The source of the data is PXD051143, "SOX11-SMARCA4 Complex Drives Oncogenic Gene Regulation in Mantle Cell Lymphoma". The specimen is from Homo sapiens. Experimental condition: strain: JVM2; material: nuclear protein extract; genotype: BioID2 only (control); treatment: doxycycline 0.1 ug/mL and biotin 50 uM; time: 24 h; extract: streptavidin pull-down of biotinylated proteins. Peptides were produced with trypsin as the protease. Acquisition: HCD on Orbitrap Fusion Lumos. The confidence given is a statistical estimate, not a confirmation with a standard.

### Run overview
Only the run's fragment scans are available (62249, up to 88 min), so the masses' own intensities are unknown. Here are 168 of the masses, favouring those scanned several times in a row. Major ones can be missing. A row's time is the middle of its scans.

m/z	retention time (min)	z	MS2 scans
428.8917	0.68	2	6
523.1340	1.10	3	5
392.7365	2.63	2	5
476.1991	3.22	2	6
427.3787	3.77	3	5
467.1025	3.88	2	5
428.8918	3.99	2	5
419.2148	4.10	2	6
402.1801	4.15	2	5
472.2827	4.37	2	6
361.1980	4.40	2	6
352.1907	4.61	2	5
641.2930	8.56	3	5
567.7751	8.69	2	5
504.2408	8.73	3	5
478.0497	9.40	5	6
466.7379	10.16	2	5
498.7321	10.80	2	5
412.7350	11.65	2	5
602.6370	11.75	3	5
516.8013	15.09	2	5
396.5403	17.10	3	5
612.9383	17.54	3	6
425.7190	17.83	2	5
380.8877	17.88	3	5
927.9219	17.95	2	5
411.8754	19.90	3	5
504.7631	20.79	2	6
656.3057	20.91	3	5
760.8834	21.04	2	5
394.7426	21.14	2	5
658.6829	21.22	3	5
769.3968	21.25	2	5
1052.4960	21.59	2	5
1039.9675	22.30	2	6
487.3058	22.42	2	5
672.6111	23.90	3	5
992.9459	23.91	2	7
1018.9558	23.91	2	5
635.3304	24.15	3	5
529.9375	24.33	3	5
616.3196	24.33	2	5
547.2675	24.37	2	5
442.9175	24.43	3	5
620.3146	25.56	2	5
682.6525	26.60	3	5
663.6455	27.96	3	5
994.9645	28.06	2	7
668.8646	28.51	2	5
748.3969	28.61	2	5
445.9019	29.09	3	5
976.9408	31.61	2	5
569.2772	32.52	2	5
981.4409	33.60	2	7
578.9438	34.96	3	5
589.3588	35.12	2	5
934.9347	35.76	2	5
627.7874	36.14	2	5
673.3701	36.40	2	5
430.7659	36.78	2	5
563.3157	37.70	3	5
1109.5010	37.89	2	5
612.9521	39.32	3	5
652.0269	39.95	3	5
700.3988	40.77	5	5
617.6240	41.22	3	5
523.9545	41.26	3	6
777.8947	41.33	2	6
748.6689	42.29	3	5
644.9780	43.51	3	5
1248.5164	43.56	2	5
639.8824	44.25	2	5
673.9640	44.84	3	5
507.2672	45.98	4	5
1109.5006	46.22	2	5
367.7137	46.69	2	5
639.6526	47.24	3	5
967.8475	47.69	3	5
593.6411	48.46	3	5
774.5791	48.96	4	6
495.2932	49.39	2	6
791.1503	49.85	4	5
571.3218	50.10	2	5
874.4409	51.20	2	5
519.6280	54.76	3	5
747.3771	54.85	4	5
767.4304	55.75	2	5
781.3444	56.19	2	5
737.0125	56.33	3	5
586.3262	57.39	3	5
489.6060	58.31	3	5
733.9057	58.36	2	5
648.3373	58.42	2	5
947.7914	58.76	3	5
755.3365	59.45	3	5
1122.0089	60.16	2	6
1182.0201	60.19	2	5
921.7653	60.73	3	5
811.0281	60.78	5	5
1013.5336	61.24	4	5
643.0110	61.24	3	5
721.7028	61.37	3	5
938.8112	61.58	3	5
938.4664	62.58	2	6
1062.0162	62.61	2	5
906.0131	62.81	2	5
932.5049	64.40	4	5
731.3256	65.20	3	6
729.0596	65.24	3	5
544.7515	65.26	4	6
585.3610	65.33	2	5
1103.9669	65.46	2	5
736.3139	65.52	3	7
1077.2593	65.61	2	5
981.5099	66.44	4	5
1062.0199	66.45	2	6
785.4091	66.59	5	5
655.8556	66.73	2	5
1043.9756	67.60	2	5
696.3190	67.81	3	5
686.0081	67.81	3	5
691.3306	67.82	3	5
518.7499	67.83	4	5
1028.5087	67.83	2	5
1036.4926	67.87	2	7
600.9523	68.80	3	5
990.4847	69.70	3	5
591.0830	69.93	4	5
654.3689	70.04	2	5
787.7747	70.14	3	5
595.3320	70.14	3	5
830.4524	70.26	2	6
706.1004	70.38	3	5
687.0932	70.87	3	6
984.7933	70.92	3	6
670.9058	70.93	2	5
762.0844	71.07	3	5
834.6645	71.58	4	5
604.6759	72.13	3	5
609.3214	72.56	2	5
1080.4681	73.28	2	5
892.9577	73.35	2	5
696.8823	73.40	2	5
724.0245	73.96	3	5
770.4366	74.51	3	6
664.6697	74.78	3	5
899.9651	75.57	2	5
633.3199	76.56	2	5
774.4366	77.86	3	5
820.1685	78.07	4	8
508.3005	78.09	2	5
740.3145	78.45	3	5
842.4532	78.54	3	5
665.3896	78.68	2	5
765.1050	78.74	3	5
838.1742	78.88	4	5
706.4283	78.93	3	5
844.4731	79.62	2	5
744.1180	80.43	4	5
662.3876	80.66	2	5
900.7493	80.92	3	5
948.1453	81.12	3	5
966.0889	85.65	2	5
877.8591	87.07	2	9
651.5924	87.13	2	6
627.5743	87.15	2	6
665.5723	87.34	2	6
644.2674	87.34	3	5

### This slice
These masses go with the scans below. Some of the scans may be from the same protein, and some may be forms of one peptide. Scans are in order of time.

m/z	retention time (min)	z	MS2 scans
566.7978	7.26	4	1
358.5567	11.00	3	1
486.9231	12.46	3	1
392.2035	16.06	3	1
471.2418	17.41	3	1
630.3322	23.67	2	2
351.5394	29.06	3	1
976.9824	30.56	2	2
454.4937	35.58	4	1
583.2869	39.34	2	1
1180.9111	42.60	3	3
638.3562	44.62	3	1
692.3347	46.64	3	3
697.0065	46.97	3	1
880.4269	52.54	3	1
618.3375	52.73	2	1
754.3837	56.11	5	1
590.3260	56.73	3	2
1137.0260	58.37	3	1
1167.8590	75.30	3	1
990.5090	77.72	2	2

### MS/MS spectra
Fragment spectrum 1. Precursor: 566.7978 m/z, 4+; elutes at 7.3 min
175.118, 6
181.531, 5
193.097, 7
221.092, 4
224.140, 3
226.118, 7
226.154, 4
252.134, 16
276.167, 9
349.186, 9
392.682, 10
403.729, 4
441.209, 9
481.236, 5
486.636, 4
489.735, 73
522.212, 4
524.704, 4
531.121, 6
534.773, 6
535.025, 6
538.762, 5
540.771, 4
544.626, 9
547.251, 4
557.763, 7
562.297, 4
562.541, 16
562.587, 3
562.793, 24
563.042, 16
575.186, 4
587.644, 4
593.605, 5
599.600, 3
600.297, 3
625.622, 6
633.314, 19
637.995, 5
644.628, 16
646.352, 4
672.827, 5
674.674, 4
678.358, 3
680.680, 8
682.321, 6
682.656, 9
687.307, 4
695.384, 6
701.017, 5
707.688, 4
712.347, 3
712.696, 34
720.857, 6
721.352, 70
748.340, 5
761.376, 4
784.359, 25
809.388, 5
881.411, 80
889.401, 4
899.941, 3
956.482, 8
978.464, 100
Fragment assignments:
| m/z | ion |
|---|---|
| 175.118 | y1 +R |
| 633.314 | y5 |
| 748.340 | y6 +N[Deamidated] |
| 672.827 | y11(2+) |
| 721.352 | y12(2+) +P |
| 481.236 | y12(3+) |
| 712.696 | y18(3+) |
| 534.773 | y18(4+) |
| 226.154 | b2 +KP |
| 695.384 | b6 |
| 544.626 | b14(3+) |
| 712.347 | y12-18(2+) |
| 678.358 | b6-17 |
| 403.729 | b7-17(2+) |
| 562.297 | precursor-18(4+) |
| 562.541 | precursor-17(4+) |
| 535.025 | y18(4+) M+1 |
| 562.793 | precursor-17(4+) M+1 |
| 563.042 | precursor-17(4+) M+2 |
Call: KPQLNNKPQRPSQN[Deamidated]GC[Carbamidomethyl]QIR (fair)
Protein: Paired amphipathic helix protein Sin3a (SIN3A, Q96ST3), if the peptide is right

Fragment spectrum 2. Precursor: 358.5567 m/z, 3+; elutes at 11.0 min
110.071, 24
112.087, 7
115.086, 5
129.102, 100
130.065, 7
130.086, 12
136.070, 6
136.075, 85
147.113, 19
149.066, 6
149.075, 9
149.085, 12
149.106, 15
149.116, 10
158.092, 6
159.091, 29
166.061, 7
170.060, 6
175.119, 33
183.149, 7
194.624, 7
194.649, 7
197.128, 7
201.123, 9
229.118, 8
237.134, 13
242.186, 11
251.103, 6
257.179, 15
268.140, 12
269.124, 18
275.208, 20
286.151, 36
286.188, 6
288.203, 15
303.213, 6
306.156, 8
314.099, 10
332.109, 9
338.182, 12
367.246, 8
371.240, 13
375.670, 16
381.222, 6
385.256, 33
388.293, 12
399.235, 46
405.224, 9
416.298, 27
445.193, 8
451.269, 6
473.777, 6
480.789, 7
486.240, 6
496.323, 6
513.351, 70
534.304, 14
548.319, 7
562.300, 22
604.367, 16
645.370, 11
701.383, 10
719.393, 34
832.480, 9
Fragment assignments:
| m/z | ion |
|---|---|
| 147.113 | y1 +K |
| 275.208 | y2 +K |
| 388.293 | y3 +I |
| 194.649 | y3(2+) |
| 604.367 | y5 +SE |
| 719.393 | y6 +D |
| 832.480 | y7 +I |
| 480.789 | y8(2+) +K |
| 242.186 | b2 +LK |
| 129.102 | y1-18 |
| 130.086 | y1-17 |
| 701.383 | y6-18 |
Call: LKIDSEIKK (firm)
Protein: Zinc finger CCCH domain-containing protein 11A (ZC3H11A, O75152)

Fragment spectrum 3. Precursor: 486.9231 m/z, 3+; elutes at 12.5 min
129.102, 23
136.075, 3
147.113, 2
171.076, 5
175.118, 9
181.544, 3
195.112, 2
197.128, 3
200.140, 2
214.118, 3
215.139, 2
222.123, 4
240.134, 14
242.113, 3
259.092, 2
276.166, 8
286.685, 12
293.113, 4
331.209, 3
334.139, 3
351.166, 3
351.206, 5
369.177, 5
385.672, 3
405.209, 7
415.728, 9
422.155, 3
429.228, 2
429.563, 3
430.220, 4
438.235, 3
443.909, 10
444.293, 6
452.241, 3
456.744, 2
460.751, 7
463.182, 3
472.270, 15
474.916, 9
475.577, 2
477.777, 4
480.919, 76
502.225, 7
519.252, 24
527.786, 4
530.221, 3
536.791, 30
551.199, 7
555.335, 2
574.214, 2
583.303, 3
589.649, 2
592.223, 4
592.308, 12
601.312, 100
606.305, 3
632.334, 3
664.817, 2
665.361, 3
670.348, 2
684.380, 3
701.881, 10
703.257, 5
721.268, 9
Fragment assignments:
| m/z | ion |
|---|---|
| 175.118 | y1 +R |
| 286.685 | y4(2+) +IRQ |
| 351.206 | y5(2+) +E |
| 415.728 | y6(2+) +E |
| 472.270 | y7(2+) +L |
| 536.791 | y8(2+) +E |
| 601.312 | y9(2+) +E |
| 665.361 | y10(2+) +K |
| 443.909 | y10(3+) |
| 555.335 | y4-17 |
| 684.380 | y5-17 |
| 527.786 | y8-18(2+) |
| 592.308 | y9-18(2+) |
| 240.134 | b2-18 |
| 369.177 | b3-18 |
| 480.919 | precursor-18(3+) |
| 259.092 | internal EE |
Call: EKEELEEIRQR (firm)
Protein: RNA-binding protein 25 (RBM25, P49756)

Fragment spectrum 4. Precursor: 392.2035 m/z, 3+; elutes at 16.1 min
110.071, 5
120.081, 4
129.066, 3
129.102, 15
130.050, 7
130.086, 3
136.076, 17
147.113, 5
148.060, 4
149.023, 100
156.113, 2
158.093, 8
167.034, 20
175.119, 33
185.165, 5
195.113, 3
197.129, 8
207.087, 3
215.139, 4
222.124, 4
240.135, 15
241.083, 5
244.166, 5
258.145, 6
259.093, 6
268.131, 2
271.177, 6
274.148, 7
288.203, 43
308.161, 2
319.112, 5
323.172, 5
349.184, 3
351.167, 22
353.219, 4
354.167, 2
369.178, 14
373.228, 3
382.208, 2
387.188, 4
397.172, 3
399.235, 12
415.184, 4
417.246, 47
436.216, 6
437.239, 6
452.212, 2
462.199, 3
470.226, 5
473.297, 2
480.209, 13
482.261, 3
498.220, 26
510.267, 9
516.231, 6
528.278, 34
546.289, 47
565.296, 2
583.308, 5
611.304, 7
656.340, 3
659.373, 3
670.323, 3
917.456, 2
Fragment assignments:
| m/z | ion |
|---|---|
| 175.119 | y1 +R |
| 288.203 | y2 +I |
| 417.246 | y3 +E |
| 546.289 | y4 +E |
| 659.373 | y5 +L |
| 917.456 | y7 +EE |
| 258.145 | b2 +EK |
| 387.188 | b3 +E |
| 516.231 | b4 +E |
| 158.093 | y1-17 |
| 271.177 | y2-17 |
| 399.235 | y3-18 |
| 528.278 | y4-18 |
| 240.135 | b2-18 |
| 369.178 | b3-18 |
| 498.220 | b4-18 |
| 611.304 | b5-18 |
| 241.083 | internal EE-18 |
| 259.093 | internal EE |
Call: EKEELEEIR (firm)
Protein: RNA-binding protein 25 (RBM25, P49756)

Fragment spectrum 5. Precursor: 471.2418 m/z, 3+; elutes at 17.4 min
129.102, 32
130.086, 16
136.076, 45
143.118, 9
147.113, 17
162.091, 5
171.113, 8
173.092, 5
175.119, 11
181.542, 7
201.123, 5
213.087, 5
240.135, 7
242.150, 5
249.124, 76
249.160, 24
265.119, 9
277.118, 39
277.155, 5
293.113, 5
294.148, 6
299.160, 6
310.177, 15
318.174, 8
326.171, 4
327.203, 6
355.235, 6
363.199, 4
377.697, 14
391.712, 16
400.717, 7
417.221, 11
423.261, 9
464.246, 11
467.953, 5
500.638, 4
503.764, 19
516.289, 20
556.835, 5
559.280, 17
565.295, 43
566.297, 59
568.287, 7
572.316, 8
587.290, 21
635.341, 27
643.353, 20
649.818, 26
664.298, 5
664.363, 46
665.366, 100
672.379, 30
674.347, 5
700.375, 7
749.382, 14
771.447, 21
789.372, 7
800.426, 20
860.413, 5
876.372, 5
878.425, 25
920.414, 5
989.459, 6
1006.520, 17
Fragment assignments:
| m/z | ion |
|---|---|
| 147.113 | y1 +K |
| 310.177 | y2 +Y |
| 423.261 | y3 +I |
| 635.341 | y5 +PD |
| 318.174 | y5(2+) |
| 749.382 | y6 +N |
| 878.425 | y7 +E |
| 1006.520 | y8 +K |
| 503.764 | y8(2+) |
| 568.287 | y9(2+) +E |
| 649.818 | y10(2+) +Y |
| 277.155 | b2 +LY |
| 989.459 | b8 |
| 129.102 | y1-18 |
| 130.086 | y1-17 |
| 860.413 | y7-18 |
| 559.280 | y9-18(2+) |
| 249.160 | a2 |
| 326.171 | internal PDI |
| 136.076 | imm. Y |
Call: LYEKENPDIYK (firm)
Protein: WW domain-binding protein 11 (WBP11, Q9Y2W2)

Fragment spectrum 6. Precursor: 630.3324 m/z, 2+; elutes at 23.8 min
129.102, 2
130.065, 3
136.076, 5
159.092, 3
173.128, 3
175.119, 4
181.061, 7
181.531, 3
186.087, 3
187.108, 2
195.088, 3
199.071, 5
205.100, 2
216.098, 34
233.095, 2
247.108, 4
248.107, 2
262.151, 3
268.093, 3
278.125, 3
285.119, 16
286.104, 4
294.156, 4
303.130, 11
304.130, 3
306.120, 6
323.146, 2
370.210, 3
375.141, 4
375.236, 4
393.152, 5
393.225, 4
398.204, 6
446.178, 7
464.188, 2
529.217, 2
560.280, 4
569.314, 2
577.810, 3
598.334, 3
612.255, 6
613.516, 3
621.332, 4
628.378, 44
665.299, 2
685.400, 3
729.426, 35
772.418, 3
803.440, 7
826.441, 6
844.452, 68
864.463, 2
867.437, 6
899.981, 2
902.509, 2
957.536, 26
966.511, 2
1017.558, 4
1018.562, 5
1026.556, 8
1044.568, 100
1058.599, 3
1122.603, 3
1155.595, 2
Fragment assignments:
| m/z | ion |
|---|---|
| 175.119 | y1 +R |
| 262.151 | y2 +S |
| 375.236 | y3 +I |
| 628.378 | y6 +PGV |
| 729.426 | y7 +T |
| 844.452 | y8 +D |
| 957.536 | y9 +I |
| 1044.568 | y10 +S |
| 216.098 | b2 +SQ |
| 303.130 | b3 +S |
| 826.441 | y8-18 |
| 1026.556 | y10-18 |
| 1155.595 | y11-17 |
| 577.810 | y11-18(2+) |
| 199.071 | b2-17 |
| 285.119 | b3-18 |
| 286.104 | b3-17 |
| 398.204 | b4-18 |
| 621.332 | precursor-18(2+) |
Call: SQSIDTPGVISR (firm)
Protein: Paired amphipathic helix protein Sin3a (SIN3A, Q96ST3)
Likely also present: HGVVPLATYM[Oxidation]R, 2+, precursor 630.33. Ions: b2 195.088, b3 294.156, b4 393.225, y7 867.437, y8 966.511, y10 1122.603

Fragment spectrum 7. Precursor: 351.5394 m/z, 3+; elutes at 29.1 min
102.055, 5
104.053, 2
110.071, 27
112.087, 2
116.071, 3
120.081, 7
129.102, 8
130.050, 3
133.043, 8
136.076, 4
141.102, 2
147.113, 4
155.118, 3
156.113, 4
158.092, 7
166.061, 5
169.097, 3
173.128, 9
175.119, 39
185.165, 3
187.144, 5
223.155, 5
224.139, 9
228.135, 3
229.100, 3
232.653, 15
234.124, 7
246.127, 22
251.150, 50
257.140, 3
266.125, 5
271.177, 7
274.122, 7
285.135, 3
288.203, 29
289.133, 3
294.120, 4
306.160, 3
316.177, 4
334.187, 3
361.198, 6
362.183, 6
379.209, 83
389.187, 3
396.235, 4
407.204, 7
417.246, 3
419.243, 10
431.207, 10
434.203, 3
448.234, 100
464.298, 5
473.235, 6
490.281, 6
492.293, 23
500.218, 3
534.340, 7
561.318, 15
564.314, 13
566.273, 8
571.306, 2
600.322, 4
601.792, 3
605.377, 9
Fragment assignments:
| m/z | ion |
|---|---|
| 175.119 | y1 +R |
| 288.203 | y2 +L |
| 448.234 | y3 +C[Carbamidomethyl] |
| 561.318 | y4 +L |
| 251.150 | b2 +LH |
| 379.209 | b3 +Q |
| 492.293 | b4 +I |
| 605.377 | b5 +L |
| 158.092 | y1-17 |
| 271.177 | y2-17 |
| 431.207 | y3-17 |
| 361.198 | b3-18 |
| 362.183 | b3-17 |
| 223.155 | a2 |
| 464.298 | a4 |
| 246.127 | internal LC[Carbamidomethyl]-28 |
| 266.125 | internal HQ |
| 274.122 | internal LC[Carbamidomethyl] |
| 110.071 | imm. H |
| 112.087 | imm. R-17 |
| 133.043 | imm. C(cam) |
Call: LHQILC[Carbamidomethyl]LR (firm)
Protein: Paired amphipathic helix protein Sin3a (SIN3A, Q96ST3)

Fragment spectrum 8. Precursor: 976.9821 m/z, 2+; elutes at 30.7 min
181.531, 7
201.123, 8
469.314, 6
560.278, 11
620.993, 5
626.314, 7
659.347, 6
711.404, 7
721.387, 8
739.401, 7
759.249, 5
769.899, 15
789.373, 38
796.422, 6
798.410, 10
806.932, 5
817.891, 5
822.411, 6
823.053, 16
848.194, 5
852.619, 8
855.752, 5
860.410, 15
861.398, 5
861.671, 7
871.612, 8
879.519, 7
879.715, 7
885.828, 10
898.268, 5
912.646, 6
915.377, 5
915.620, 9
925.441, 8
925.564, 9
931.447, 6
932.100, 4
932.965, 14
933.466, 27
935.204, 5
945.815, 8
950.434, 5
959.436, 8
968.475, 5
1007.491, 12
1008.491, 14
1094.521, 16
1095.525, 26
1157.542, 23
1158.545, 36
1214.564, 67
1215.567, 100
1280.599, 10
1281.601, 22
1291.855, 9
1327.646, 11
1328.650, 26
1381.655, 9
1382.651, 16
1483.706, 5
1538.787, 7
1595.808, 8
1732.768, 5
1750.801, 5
Fragment assignments:
| m/z | ion |
|---|---|
| 789.373 | y9 |
| 860.410 | y10 +A |
| 931.447 | y11 +A |
| 1157.542 | y13 +PE |
| 1214.564 | y14 +G |
| 1327.646 | y15 +L |
| 626.314 | b7 |
| 739.401 | b8 +L |
| 796.422 | b9 +G |
| 721.387 | b8-18 |
| 711.404 | a8 |
| 968.475 | precursor-17(2+) |
| 1215.567 | y14 M+1 |
Call: ASAEGPLLGPEAAPSGEGAGSK (good)
Protein: Protein cholesin (CHLSN, Q9BRJ6)

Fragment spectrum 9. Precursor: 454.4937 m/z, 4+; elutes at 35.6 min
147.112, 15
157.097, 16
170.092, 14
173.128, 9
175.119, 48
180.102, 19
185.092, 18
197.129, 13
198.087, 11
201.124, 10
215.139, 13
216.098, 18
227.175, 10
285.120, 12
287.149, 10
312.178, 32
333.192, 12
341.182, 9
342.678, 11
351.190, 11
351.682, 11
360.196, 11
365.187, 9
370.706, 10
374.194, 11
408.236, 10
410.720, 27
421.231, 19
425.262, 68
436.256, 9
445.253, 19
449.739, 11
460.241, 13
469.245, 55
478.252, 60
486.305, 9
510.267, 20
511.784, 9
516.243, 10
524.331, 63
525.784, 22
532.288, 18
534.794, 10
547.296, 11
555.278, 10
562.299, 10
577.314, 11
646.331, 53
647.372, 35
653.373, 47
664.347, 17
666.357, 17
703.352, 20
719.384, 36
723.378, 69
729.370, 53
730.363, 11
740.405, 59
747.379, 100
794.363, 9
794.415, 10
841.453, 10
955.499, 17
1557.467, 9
Fragment assignments:
| m/z | ion |
|---|---|
| 175.119 | y1 +R |
| 312.178 | y2 +H |
| 425.262 | y3 +I |
| 524.331 | y4 +V |
| 653.373 | y5 +E |
| 740.405 | y6 +S |
| 370.706 | y6(2+) |
| 841.453 | y7 +T |
| 421.231 | y7(2+) |
| 449.739 | y8(2+) +G |
| 955.499 | y9 +G |
| 478.252 | y9(2+) |
| 534.794 | y10(2+) +L |
| 532.288 | b4 |
| 646.331 | b5 +N |
| 747.379 | b6 +T |
| 374.194 | b6(2+) |
| 408.236 | y3-17 |
| 723.378 | y6-17 |
| 469.245 | y9-18(2+) |
| 525.784 | y10-18(2+) |
| 287.149 | b2-17 |
| 729.370 | b6-18 |
| 365.187 | b6-18(2+) |
| 719.384 | a6 |
| 197.129 | internal TL-18 |
| 198.087 | internal NT-18 |
| 215.139 | internal TL |
| 216.098 | internal NT |
Call: FRLDNTLGGTSEVIHR (firm)
Protein: Paired amphipathic helix protein Sin3a (SIN3A, Q96ST3)

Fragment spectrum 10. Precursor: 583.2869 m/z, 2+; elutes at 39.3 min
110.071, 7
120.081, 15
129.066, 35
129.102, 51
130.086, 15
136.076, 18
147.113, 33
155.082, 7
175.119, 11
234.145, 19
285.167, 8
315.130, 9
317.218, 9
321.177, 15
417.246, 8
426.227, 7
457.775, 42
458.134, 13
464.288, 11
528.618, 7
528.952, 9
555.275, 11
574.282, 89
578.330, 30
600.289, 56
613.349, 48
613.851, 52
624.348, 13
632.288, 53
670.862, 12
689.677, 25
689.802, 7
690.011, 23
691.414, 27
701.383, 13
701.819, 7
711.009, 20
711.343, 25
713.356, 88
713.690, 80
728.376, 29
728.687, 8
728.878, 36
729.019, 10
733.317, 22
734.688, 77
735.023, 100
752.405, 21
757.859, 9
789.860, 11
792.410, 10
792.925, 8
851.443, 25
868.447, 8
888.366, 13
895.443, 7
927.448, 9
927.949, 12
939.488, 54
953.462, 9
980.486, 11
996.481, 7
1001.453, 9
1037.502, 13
Fragment assignments:
| m/z | ion |
|---|---|
| 147.113 | y1 +K |
| 317.218 | y3 +GI |
| 464.288 | y4 +F |
| 578.330 | y5 +N |
| 691.414 | y6 +L |
| 851.443 | y7 +C[Carbamidomethyl] |
| 426.227 | y7(2+) |
| 980.486 | y8 +E |
| 1037.502 | y9 +G |
| 315.130 | b3 +QGE |
| 129.102 | y1-18 |
| 130.086 | y1-17 |
| 458.134 | b4-17 |
| 888.366 | b8-18 |
| 1001.453 | b9-18 |
| 574.282 | precursor-18(2+) |
| 120.081 | imm. F |
Call: QGEC[Carbamidomethyl]LNFGIK (firm)
Protein: Zinc finger CCCH domain-containing protein 11A (ZC3H11A, O75152)

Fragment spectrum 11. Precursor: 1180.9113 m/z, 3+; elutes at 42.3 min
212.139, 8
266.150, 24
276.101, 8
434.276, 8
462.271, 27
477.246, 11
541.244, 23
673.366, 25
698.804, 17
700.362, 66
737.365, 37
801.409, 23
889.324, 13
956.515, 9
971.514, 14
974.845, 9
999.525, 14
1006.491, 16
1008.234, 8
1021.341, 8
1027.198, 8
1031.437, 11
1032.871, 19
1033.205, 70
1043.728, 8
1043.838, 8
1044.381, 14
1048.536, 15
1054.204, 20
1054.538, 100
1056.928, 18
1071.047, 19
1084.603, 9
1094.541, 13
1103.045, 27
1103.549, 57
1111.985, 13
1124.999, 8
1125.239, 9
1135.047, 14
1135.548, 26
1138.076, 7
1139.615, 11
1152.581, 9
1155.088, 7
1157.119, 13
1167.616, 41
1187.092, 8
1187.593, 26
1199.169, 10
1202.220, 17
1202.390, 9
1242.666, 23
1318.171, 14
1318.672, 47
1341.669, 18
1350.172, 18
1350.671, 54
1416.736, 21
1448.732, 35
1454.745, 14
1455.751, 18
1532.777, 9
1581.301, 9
Fragment assignments: -
Call: no confident match

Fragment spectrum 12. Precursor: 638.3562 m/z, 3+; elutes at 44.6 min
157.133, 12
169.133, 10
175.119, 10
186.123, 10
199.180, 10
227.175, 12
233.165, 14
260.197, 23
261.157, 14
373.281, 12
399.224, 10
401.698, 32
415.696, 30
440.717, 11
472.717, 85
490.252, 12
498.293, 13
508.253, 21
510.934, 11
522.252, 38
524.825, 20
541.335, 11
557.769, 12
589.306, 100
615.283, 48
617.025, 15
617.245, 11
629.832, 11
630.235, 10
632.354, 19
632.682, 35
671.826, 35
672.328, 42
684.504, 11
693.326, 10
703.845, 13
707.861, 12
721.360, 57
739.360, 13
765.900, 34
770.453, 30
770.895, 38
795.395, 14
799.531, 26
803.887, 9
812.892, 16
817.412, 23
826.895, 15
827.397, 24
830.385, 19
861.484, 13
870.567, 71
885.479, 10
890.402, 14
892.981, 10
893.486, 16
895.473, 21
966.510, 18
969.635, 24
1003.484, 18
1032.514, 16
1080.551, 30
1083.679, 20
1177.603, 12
Fragment assignments:
| m/z | ion |
|---|---|
| 260.197 | y2 +LK |
| 373.281 | y3 +I |
| 684.504 | y6 +LVV |
| 799.531 | y7 +D |
| 870.567 | y8 +A |
| 969.635 | y9 +V |
| 1083.679 | y10 +N |
| 892.981 | y17(2+) |
| 186.123 | b2 +KG |
| 693.326 | b7 |
| 830.385 | b8 +H |
| 415.696 | b8(2+) |
| 472.717 | b9(2+) +N |
| 522.252 | b10(2+) +V |
| 557.769 | b11(2+) +A |
| 615.283 | b12(2+) +D |
| 671.826 | b13(2+) +L |
| 721.360 | b14(2+) +V |
| 770.895 | b15(2+) +V |
| 617.025 | precursor-64(3+) |
| 632.354 | precursor-18(3+) |
| 632.682 | precursor-17(3+) |
| 199.180 | internal IL-28 |
| 227.175 | internal IL |
| 399.224 | internal VADL |
| 672.328 | b13(2+) M+1 |
| 893.486 | y17(2+) M+1 |
Call: KGTM[Oxidation]TTGHNVADLVVILK (firm)
Protein: Interleukin enhancer-binding factor 2 (ILF2, Q12905)

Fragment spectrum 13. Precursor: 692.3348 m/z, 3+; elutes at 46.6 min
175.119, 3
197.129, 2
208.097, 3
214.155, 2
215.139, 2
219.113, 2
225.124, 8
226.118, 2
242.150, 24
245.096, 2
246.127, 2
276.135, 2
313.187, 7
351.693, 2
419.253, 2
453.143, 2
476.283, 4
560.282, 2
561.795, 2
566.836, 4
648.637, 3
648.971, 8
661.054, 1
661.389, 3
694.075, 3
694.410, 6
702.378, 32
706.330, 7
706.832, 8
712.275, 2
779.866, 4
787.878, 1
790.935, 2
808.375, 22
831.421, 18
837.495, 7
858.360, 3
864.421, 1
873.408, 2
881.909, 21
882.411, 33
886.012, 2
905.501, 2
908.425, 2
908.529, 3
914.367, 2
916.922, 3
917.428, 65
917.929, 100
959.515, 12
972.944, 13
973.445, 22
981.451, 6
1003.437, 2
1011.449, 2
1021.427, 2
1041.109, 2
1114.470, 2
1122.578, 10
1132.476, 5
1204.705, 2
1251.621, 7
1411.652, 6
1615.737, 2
Fragment assignments:
| m/z | ion |
|---|---|
| 175.119 | y1 +R |
| 476.283 | y4 +STL |
| 702.378 | y6 +PE |
| 351.693 | y6(2+) |
| 831.421 | y7 +E |
| 959.515 | y8 +K |
| 1122.578 | y9 +Y |
| 561.795 | y9(2+) |
| 1251.621 | y10 +E |
| 1411.652 | y11 +C[Carbamidomethyl] |
| 706.330 | y11(2+) |
| 779.866 | y12(2+) +F |
| 1615.737 | y13 +G |
| 808.375 | y13(2+) |
| 881.909 | y14(2+) +F |
| 917.428 | y15(2+) +A |
| 981.451 | y16(2+) +Q |
| 242.150 | b2 +LQ |
| 313.187 | b3 +A |
| 908.425 | y15-18(2+) |
| 972.944 | y16-17(2+) |
| 225.124 | b2-17 |
| 214.155 | a2 |
| 197.129 | internal TL-18 |
| 215.139 | internal TL |
| 219.113 | internal AF |
| 276.135 | internal AFG |
| 453.143 | internal C[Carbamidomethyl]EY |
| 706.832 | y11(2+) M+1 |
| 882.411 | y14(2+) M+1 |
| 917.929 | y15(2+) M+1 |
| 973.445 | y16-17(2+) M+1 |
Call: LQAFGFC[Carbamidomethyl]EYKEPESTLR (firm)
Protein: RNA-binding protein 25 (RBM25, P49756)

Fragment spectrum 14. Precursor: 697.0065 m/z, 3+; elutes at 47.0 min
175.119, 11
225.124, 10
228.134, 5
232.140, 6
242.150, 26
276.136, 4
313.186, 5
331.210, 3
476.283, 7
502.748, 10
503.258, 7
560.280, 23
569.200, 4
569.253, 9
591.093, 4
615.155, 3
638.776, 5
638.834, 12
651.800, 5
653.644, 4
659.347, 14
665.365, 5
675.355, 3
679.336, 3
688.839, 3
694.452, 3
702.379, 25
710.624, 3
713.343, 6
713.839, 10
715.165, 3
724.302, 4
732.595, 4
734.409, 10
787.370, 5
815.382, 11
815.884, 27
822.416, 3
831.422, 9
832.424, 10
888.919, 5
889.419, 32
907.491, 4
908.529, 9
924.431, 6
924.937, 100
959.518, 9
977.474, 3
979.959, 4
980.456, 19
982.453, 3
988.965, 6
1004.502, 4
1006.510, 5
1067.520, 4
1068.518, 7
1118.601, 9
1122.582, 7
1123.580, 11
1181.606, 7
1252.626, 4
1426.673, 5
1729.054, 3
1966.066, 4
Against scan 13, the neutral mass is about 14.02 Da heavier. The peaks in common include that scan's b2, b3, y1, y4, y6, y7, y8 and y9. Moved by the same mass, divided by the ion's charge: that scan's y11(2+) to 713.343, y13(2+) to 815.382, y14(2+) to 888.919, y15(2+) to 924.431.
Fragment assignments:
| m/z | ion |
|---|---|
| 175.119 | y1 +R |
| 476.283 | y4 +STL |
| 702.379 | y6 +PE |
| 831.422 | y7 +E |
| 959.518 | y8 +K |
| 1122.582 | y9 +Y |
| 713.343 | y11(2+) +C[Carbamidomethyl]E[Methyl] |
| 815.382 | y13(2+) +GF |
| 888.919 | y14(2+) +F |
| 924.431 | y15(2+) +A |
| 242.150 | b2 +LQ |
| 313.186 | b3 +A |
| 979.959 | y16-17(2+) |
| 225.124 | b2-17 |
| 276.136 | internal AFG |
| 713.839 | y11(2+) M+1 |
| 832.424 | y7 M+1 |
Call: LQAFGFC[Carbamidomethyl]E[Methyl]YKEPESTLR (good)
Protein: RNA-binding protein 25 (RBM25, P49756)

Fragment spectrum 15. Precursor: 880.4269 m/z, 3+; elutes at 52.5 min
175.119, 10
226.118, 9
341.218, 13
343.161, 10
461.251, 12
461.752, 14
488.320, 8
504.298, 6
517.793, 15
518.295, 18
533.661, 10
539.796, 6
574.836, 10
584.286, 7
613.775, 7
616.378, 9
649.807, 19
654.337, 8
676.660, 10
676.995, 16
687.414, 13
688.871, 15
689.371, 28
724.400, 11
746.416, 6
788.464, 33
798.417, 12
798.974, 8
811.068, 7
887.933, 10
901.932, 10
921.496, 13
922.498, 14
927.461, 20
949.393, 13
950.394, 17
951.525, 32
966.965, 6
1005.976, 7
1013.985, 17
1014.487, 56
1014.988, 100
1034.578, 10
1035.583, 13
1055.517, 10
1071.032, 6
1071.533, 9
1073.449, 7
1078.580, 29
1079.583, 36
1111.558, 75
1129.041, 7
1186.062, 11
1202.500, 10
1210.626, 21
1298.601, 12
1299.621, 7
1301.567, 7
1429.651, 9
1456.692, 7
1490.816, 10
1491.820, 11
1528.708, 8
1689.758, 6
Fragment assignments:
| m/z | ion |
|---|---|
| 175.119 | y1 +R |
| 488.320 | y4 +TLV |
| 616.378 | y5 +Q |
| 687.414 | y6 +A |
| 788.464 | y7 +T |
| 951.525 | y8 +Y |
| 1111.558 | y9 +C[Carbamidomethyl] |
| 1210.626 | y10 +V |
| 1456.692 | y12 +DM |
| 584.286 | b5 |
| 798.417 | b7 +TL |
| 927.461 | b8 +E |
| 1055.517 | b9 +Q |
| 1298.601 | b11 +QD |
| 649.807 | b11(2+) |
| 1429.651 | b12 +M |
| 1528.708 | b13 +V |
Call: VHTVM[Oxidation]TLEQQDMVC[Carbamidomethyl]YTAQTLVR (firm)
Protein: Interleukin enhancer-binding factor 2 (ILF2, Q12905)
Likely also present: KPGYHAPVALLNDIPQSTEQYDPFAEHRPPK, 4+, precursor 879.70. Ions: y3 341.218, b6 654.337, b9 921.496, b10 1034.578, y9 1078.580

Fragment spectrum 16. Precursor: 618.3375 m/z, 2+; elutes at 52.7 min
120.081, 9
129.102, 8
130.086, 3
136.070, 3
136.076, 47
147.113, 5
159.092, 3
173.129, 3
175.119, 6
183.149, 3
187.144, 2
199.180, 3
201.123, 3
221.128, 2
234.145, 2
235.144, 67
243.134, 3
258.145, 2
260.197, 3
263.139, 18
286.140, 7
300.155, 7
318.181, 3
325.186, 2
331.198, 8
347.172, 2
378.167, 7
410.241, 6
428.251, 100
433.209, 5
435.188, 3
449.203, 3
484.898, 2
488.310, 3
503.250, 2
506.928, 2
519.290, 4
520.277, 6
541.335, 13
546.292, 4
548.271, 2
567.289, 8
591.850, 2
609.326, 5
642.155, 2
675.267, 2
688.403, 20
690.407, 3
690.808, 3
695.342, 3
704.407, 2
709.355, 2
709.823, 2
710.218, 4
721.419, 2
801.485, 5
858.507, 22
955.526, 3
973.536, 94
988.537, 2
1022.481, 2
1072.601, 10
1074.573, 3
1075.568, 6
Fragment assignments:
| m/z | ion |
|---|---|
| 147.113 | y1 +K |
| 234.145 | y2 +S |
| 331.198 | y3 +P |
| 428.251 | y4 +P |
| 541.335 | y5 +L |
| 688.403 | y6 +F |
| 801.485 | y7 +L |
| 858.507 | y8 +G |
| 973.536 | y9 +D |
| 1072.601 | y10 +V |
| 263.139 | b2 +YV |
| 378.167 | b3 +D |
| 435.188 | b4 +G |
| 548.271 | b5 +L |
| 695.342 | b6 +F |
| 129.102 | y1-18 |
| 130.086 | y1-17 |
| 410.241 | y4-18 |
| 955.526 | y9-18 |
| 235.144 | a2 |
| 520.277 | a5 |
| 609.326 | precursor-18(2+) |
| 286.140 | internal DGL |
| 318.181 | internal GLF |
| 433.209 | internal DGLF |
| 120.081 | imm. F |
| 136.076 | imm. Y |
Call: YVDGLFLPPSK (firm)
Protein: Zinc finger CCCH domain-containing protein 11A (ZC3H11A, O75152) (or a close relative)

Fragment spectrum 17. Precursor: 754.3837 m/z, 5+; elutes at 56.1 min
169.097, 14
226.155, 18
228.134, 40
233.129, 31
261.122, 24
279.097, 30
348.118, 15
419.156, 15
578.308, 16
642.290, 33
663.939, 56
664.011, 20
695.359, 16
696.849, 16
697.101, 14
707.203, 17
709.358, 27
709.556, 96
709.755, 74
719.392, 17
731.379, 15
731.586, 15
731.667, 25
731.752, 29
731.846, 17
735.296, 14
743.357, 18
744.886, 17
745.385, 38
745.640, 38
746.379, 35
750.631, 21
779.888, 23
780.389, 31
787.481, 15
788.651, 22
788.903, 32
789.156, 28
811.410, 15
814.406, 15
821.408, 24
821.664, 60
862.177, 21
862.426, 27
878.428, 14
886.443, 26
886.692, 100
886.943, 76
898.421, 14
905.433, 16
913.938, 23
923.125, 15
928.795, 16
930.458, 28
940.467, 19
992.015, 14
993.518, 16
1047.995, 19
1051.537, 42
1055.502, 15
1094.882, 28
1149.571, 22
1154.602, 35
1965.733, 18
Fragment assignments: -
Call: no peptide assigned

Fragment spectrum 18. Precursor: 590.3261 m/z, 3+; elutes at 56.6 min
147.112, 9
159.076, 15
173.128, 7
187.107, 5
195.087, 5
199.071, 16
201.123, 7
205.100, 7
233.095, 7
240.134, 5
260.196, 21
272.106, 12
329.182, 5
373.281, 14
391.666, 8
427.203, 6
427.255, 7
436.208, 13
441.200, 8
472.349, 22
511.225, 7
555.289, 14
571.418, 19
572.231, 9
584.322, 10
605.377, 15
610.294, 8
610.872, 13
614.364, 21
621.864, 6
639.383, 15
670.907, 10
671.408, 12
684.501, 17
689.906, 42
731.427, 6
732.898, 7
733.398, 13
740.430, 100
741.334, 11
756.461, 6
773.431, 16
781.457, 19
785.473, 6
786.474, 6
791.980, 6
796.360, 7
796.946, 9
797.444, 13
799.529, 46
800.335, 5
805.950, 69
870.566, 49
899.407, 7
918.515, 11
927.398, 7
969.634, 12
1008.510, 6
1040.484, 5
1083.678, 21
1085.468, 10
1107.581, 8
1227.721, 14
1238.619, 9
Relative to scan 12, the neutral mass is about 144.09 Da lighter. Recurring here: scan 12's y2, y3, y6, y7, y8, y9 and y10.
Fragment assignments:
| m/z | ion |
|---|---|
| 147.112 | y1 +K |
| 260.196 | y2 +L |
| 373.281 | y3 +I |
| 472.349 | y4 +V |
| 571.418 | y5 +V |
| 684.501 | y6 +L |
| 799.529 | y7 +D |
| 870.566 | y8 +A |
| 969.634 | y9 +V |
| 1083.678 | y10 +N |
| 610.872 | y11(2+) +H |
| 639.383 | y12(2+) +G |
| 689.906 | y13(2+) +T |
| 740.430 | y14(2+) +T |
| 805.950 | y15(2+) +M |
| 159.076 | b2 +GT |
| 800.335 | b8 |
| 899.407 | b9 +V |
| 1085.468 | b11 +AD |
| 731.427 | y14-18(2+) |
| 796.946 | y15-18(2+) |
| 797.444 | y15-17(2+) |
| 272.106 | b3-18 |
| 391.666 | b8-18(2+) |
| 441.200 | b9-18(2+) |
| 584.322 | precursor-18(3+) |
| 195.087 | internal GH |
| 205.100 | internal TM-28 |
| 233.095 | internal TM |
| 427.255 | internal DLVV |
Call: GTMTTGHNVADLVVILK (firm)
Protein: Interleukin enhancer-binding factor 2 (ILF2, Q12905)

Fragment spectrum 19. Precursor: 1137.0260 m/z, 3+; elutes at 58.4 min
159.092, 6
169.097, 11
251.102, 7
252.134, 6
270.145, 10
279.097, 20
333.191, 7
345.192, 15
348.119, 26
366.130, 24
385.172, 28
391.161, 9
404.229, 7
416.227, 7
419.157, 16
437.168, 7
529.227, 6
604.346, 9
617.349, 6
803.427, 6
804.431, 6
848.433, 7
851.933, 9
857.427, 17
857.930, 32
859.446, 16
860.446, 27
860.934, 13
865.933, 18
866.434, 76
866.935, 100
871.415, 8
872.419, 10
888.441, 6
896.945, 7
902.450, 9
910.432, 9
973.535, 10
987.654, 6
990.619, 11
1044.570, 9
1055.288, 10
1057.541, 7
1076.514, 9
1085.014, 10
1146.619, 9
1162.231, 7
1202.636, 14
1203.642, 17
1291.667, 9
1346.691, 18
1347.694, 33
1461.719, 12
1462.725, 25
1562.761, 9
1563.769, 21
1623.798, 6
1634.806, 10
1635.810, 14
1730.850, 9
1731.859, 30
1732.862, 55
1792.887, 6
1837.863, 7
Fragment assignments: -
Call: no peptide assigned

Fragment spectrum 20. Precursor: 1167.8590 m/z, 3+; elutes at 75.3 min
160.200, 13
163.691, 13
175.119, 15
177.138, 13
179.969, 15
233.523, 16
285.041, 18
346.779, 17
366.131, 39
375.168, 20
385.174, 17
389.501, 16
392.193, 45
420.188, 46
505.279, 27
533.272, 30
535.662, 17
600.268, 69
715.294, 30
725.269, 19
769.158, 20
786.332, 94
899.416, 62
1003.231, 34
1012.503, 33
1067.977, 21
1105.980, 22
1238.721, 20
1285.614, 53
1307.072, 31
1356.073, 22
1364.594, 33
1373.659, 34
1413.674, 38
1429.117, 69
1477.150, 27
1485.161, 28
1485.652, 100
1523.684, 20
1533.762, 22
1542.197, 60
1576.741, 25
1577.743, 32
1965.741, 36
Fragment assignments:
| m/z | ion |
|---|---|
| 175.119 | y1 +R |
| 600.268 | y4 +QHC[Carbamidomethyl] |
| 715.294 | y5 +D |
| 786.332 | y6 +A |
| 899.416 | y7 +I |
| 1012.503 | y8 +L |
| 1285.614 | y10 +C[Carbamidomethyl]L |
| 1413.674 | y11 +Q |
| 1576.741 | y12 +Y |
| 1485.161 | y24(2+) |
| 420.188 | b5 |
| 533.272 | b6 +I |
| 392.193 | a5 |
| 505.279 | a6 |
| 1577.743 | y12 M+1 |
Call: AGAGYILEDFNEAQC[Carbamidomethyl]NTAYQC[Carbamidomethyl]LLIADQHC[Carbamidomethyl]R (good)
Protein: TP53-binding protein 1 (TP53BP1, Q12888)

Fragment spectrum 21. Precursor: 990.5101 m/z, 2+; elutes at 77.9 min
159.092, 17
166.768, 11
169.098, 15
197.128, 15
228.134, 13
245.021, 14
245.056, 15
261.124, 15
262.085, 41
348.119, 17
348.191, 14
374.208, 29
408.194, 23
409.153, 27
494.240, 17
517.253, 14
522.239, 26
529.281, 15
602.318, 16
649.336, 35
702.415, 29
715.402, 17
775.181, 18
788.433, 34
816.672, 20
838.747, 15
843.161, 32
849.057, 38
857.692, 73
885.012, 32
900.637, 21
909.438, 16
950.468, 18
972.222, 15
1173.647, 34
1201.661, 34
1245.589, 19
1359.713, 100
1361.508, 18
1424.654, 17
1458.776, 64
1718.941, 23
Fragment assignments:
| m/z | ion |
|---|---|
| 702.415 | y6 |
| 1173.647 | y11 |
| 1359.713 | y13 +GE |
| 1458.776 | y14 +V |
| 1718.941 | y16 +FL |
| 262.085 | b2 +NM[Oxidation] |
| 409.153 | b3 +F |
| 522.239 | b4 +L |
| 245.056 | b2-17 |
| 494.240 | a4 |
| 408.194 | internal M[Oxidation]FL |
Call: NM[Oxidation]FLVGEGDSVITQVLNK (good)
Protein: PC4 and SFRS1-interacting protein (PSIP1, O75475)

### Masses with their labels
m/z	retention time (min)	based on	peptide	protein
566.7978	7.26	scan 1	KPQLNNKPQRPSQN[Deamidated]GC[Carbamidomethyl]QIR (uncertain)	SIN3A, if the peptide is right
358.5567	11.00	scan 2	LKIDSEIKK	ZC3H11A
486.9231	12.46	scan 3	EKEELEEIRQR	RBM25
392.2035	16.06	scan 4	EKEELEEIR	RBM25
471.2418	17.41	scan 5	LYEKENPDIYK	WBP11
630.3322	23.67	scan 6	SQSIDTPGVISR	SIN3A
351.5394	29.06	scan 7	LHQILC[Carbamidomethyl]LR	SIN3A
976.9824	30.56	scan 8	ASAEGPLLGPEAAPSGEGAGSK	CHLSN
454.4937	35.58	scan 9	FRLDNTLGGTSEVIHR	SIN3A
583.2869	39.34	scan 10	QGEC[Carbamidomethyl]LNFGIK	ZC3H11A
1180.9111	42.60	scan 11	no label	-
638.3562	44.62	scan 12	KGTM[Oxidation]TTGHNVADLVVILK	ILF2
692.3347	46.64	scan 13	LQAFGFC[Carbamidomethyl]EYKEPESTLR	RBM25
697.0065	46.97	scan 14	LQAFGFC[Carbamidomethyl]E[Methyl]YKEPESTLR	RBM25
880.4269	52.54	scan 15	VHTVM[Oxidation]TLEQQDMVC[Carbamidomethyl]YTAQTLVR	ILF2
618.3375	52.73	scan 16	YVDGLFLPPSK	ZC3H11A (or a close relative)
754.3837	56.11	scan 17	no label	-
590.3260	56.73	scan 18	GTMTTGHNVADLVVILK	ILF2
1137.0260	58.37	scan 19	no label	-
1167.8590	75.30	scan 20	AGAGYILEDFNEAQC[Carbamidomethyl]NTAYQC[Carbamidomethyl]LLIADQHC[Carbamidomethyl]R	TP53BP1
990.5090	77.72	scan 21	NM[Oxidation]FLVGEGDSVITQVLNK	PSIP1

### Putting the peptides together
- Scans 2, 10 and 16: 3 peptides of Zinc finger CCCH domain-containing protein 11A (ZC3H11A, O75152). These scans cover residues 89-99, 206-215 and 434-442 of its 810 residues. 1 of the peptides could also come from a close relative.
- Scans 3, 4, 13 and 14: 3 peptides of RNA-binding protein 25 (RBM25, P49756). These scans cover residues 126-142 and 539-549 of its 843 residues.
- Scans 6, 7 and 9: 3 peptides of Paired amphipathic helix protein Sin3a (SIN3A, Q96ST3). These scans cover residues 156-167, 651-666 and 898-905 of its 1273 residues. Scan 1 may belong here too.
- Scans 12, 15 and 18: 3 peptides of Interleukin enhancer-binding factor 2 (ILF2, Q12905). These scans cover residues 110-127 and 298-319 of its 390 residues.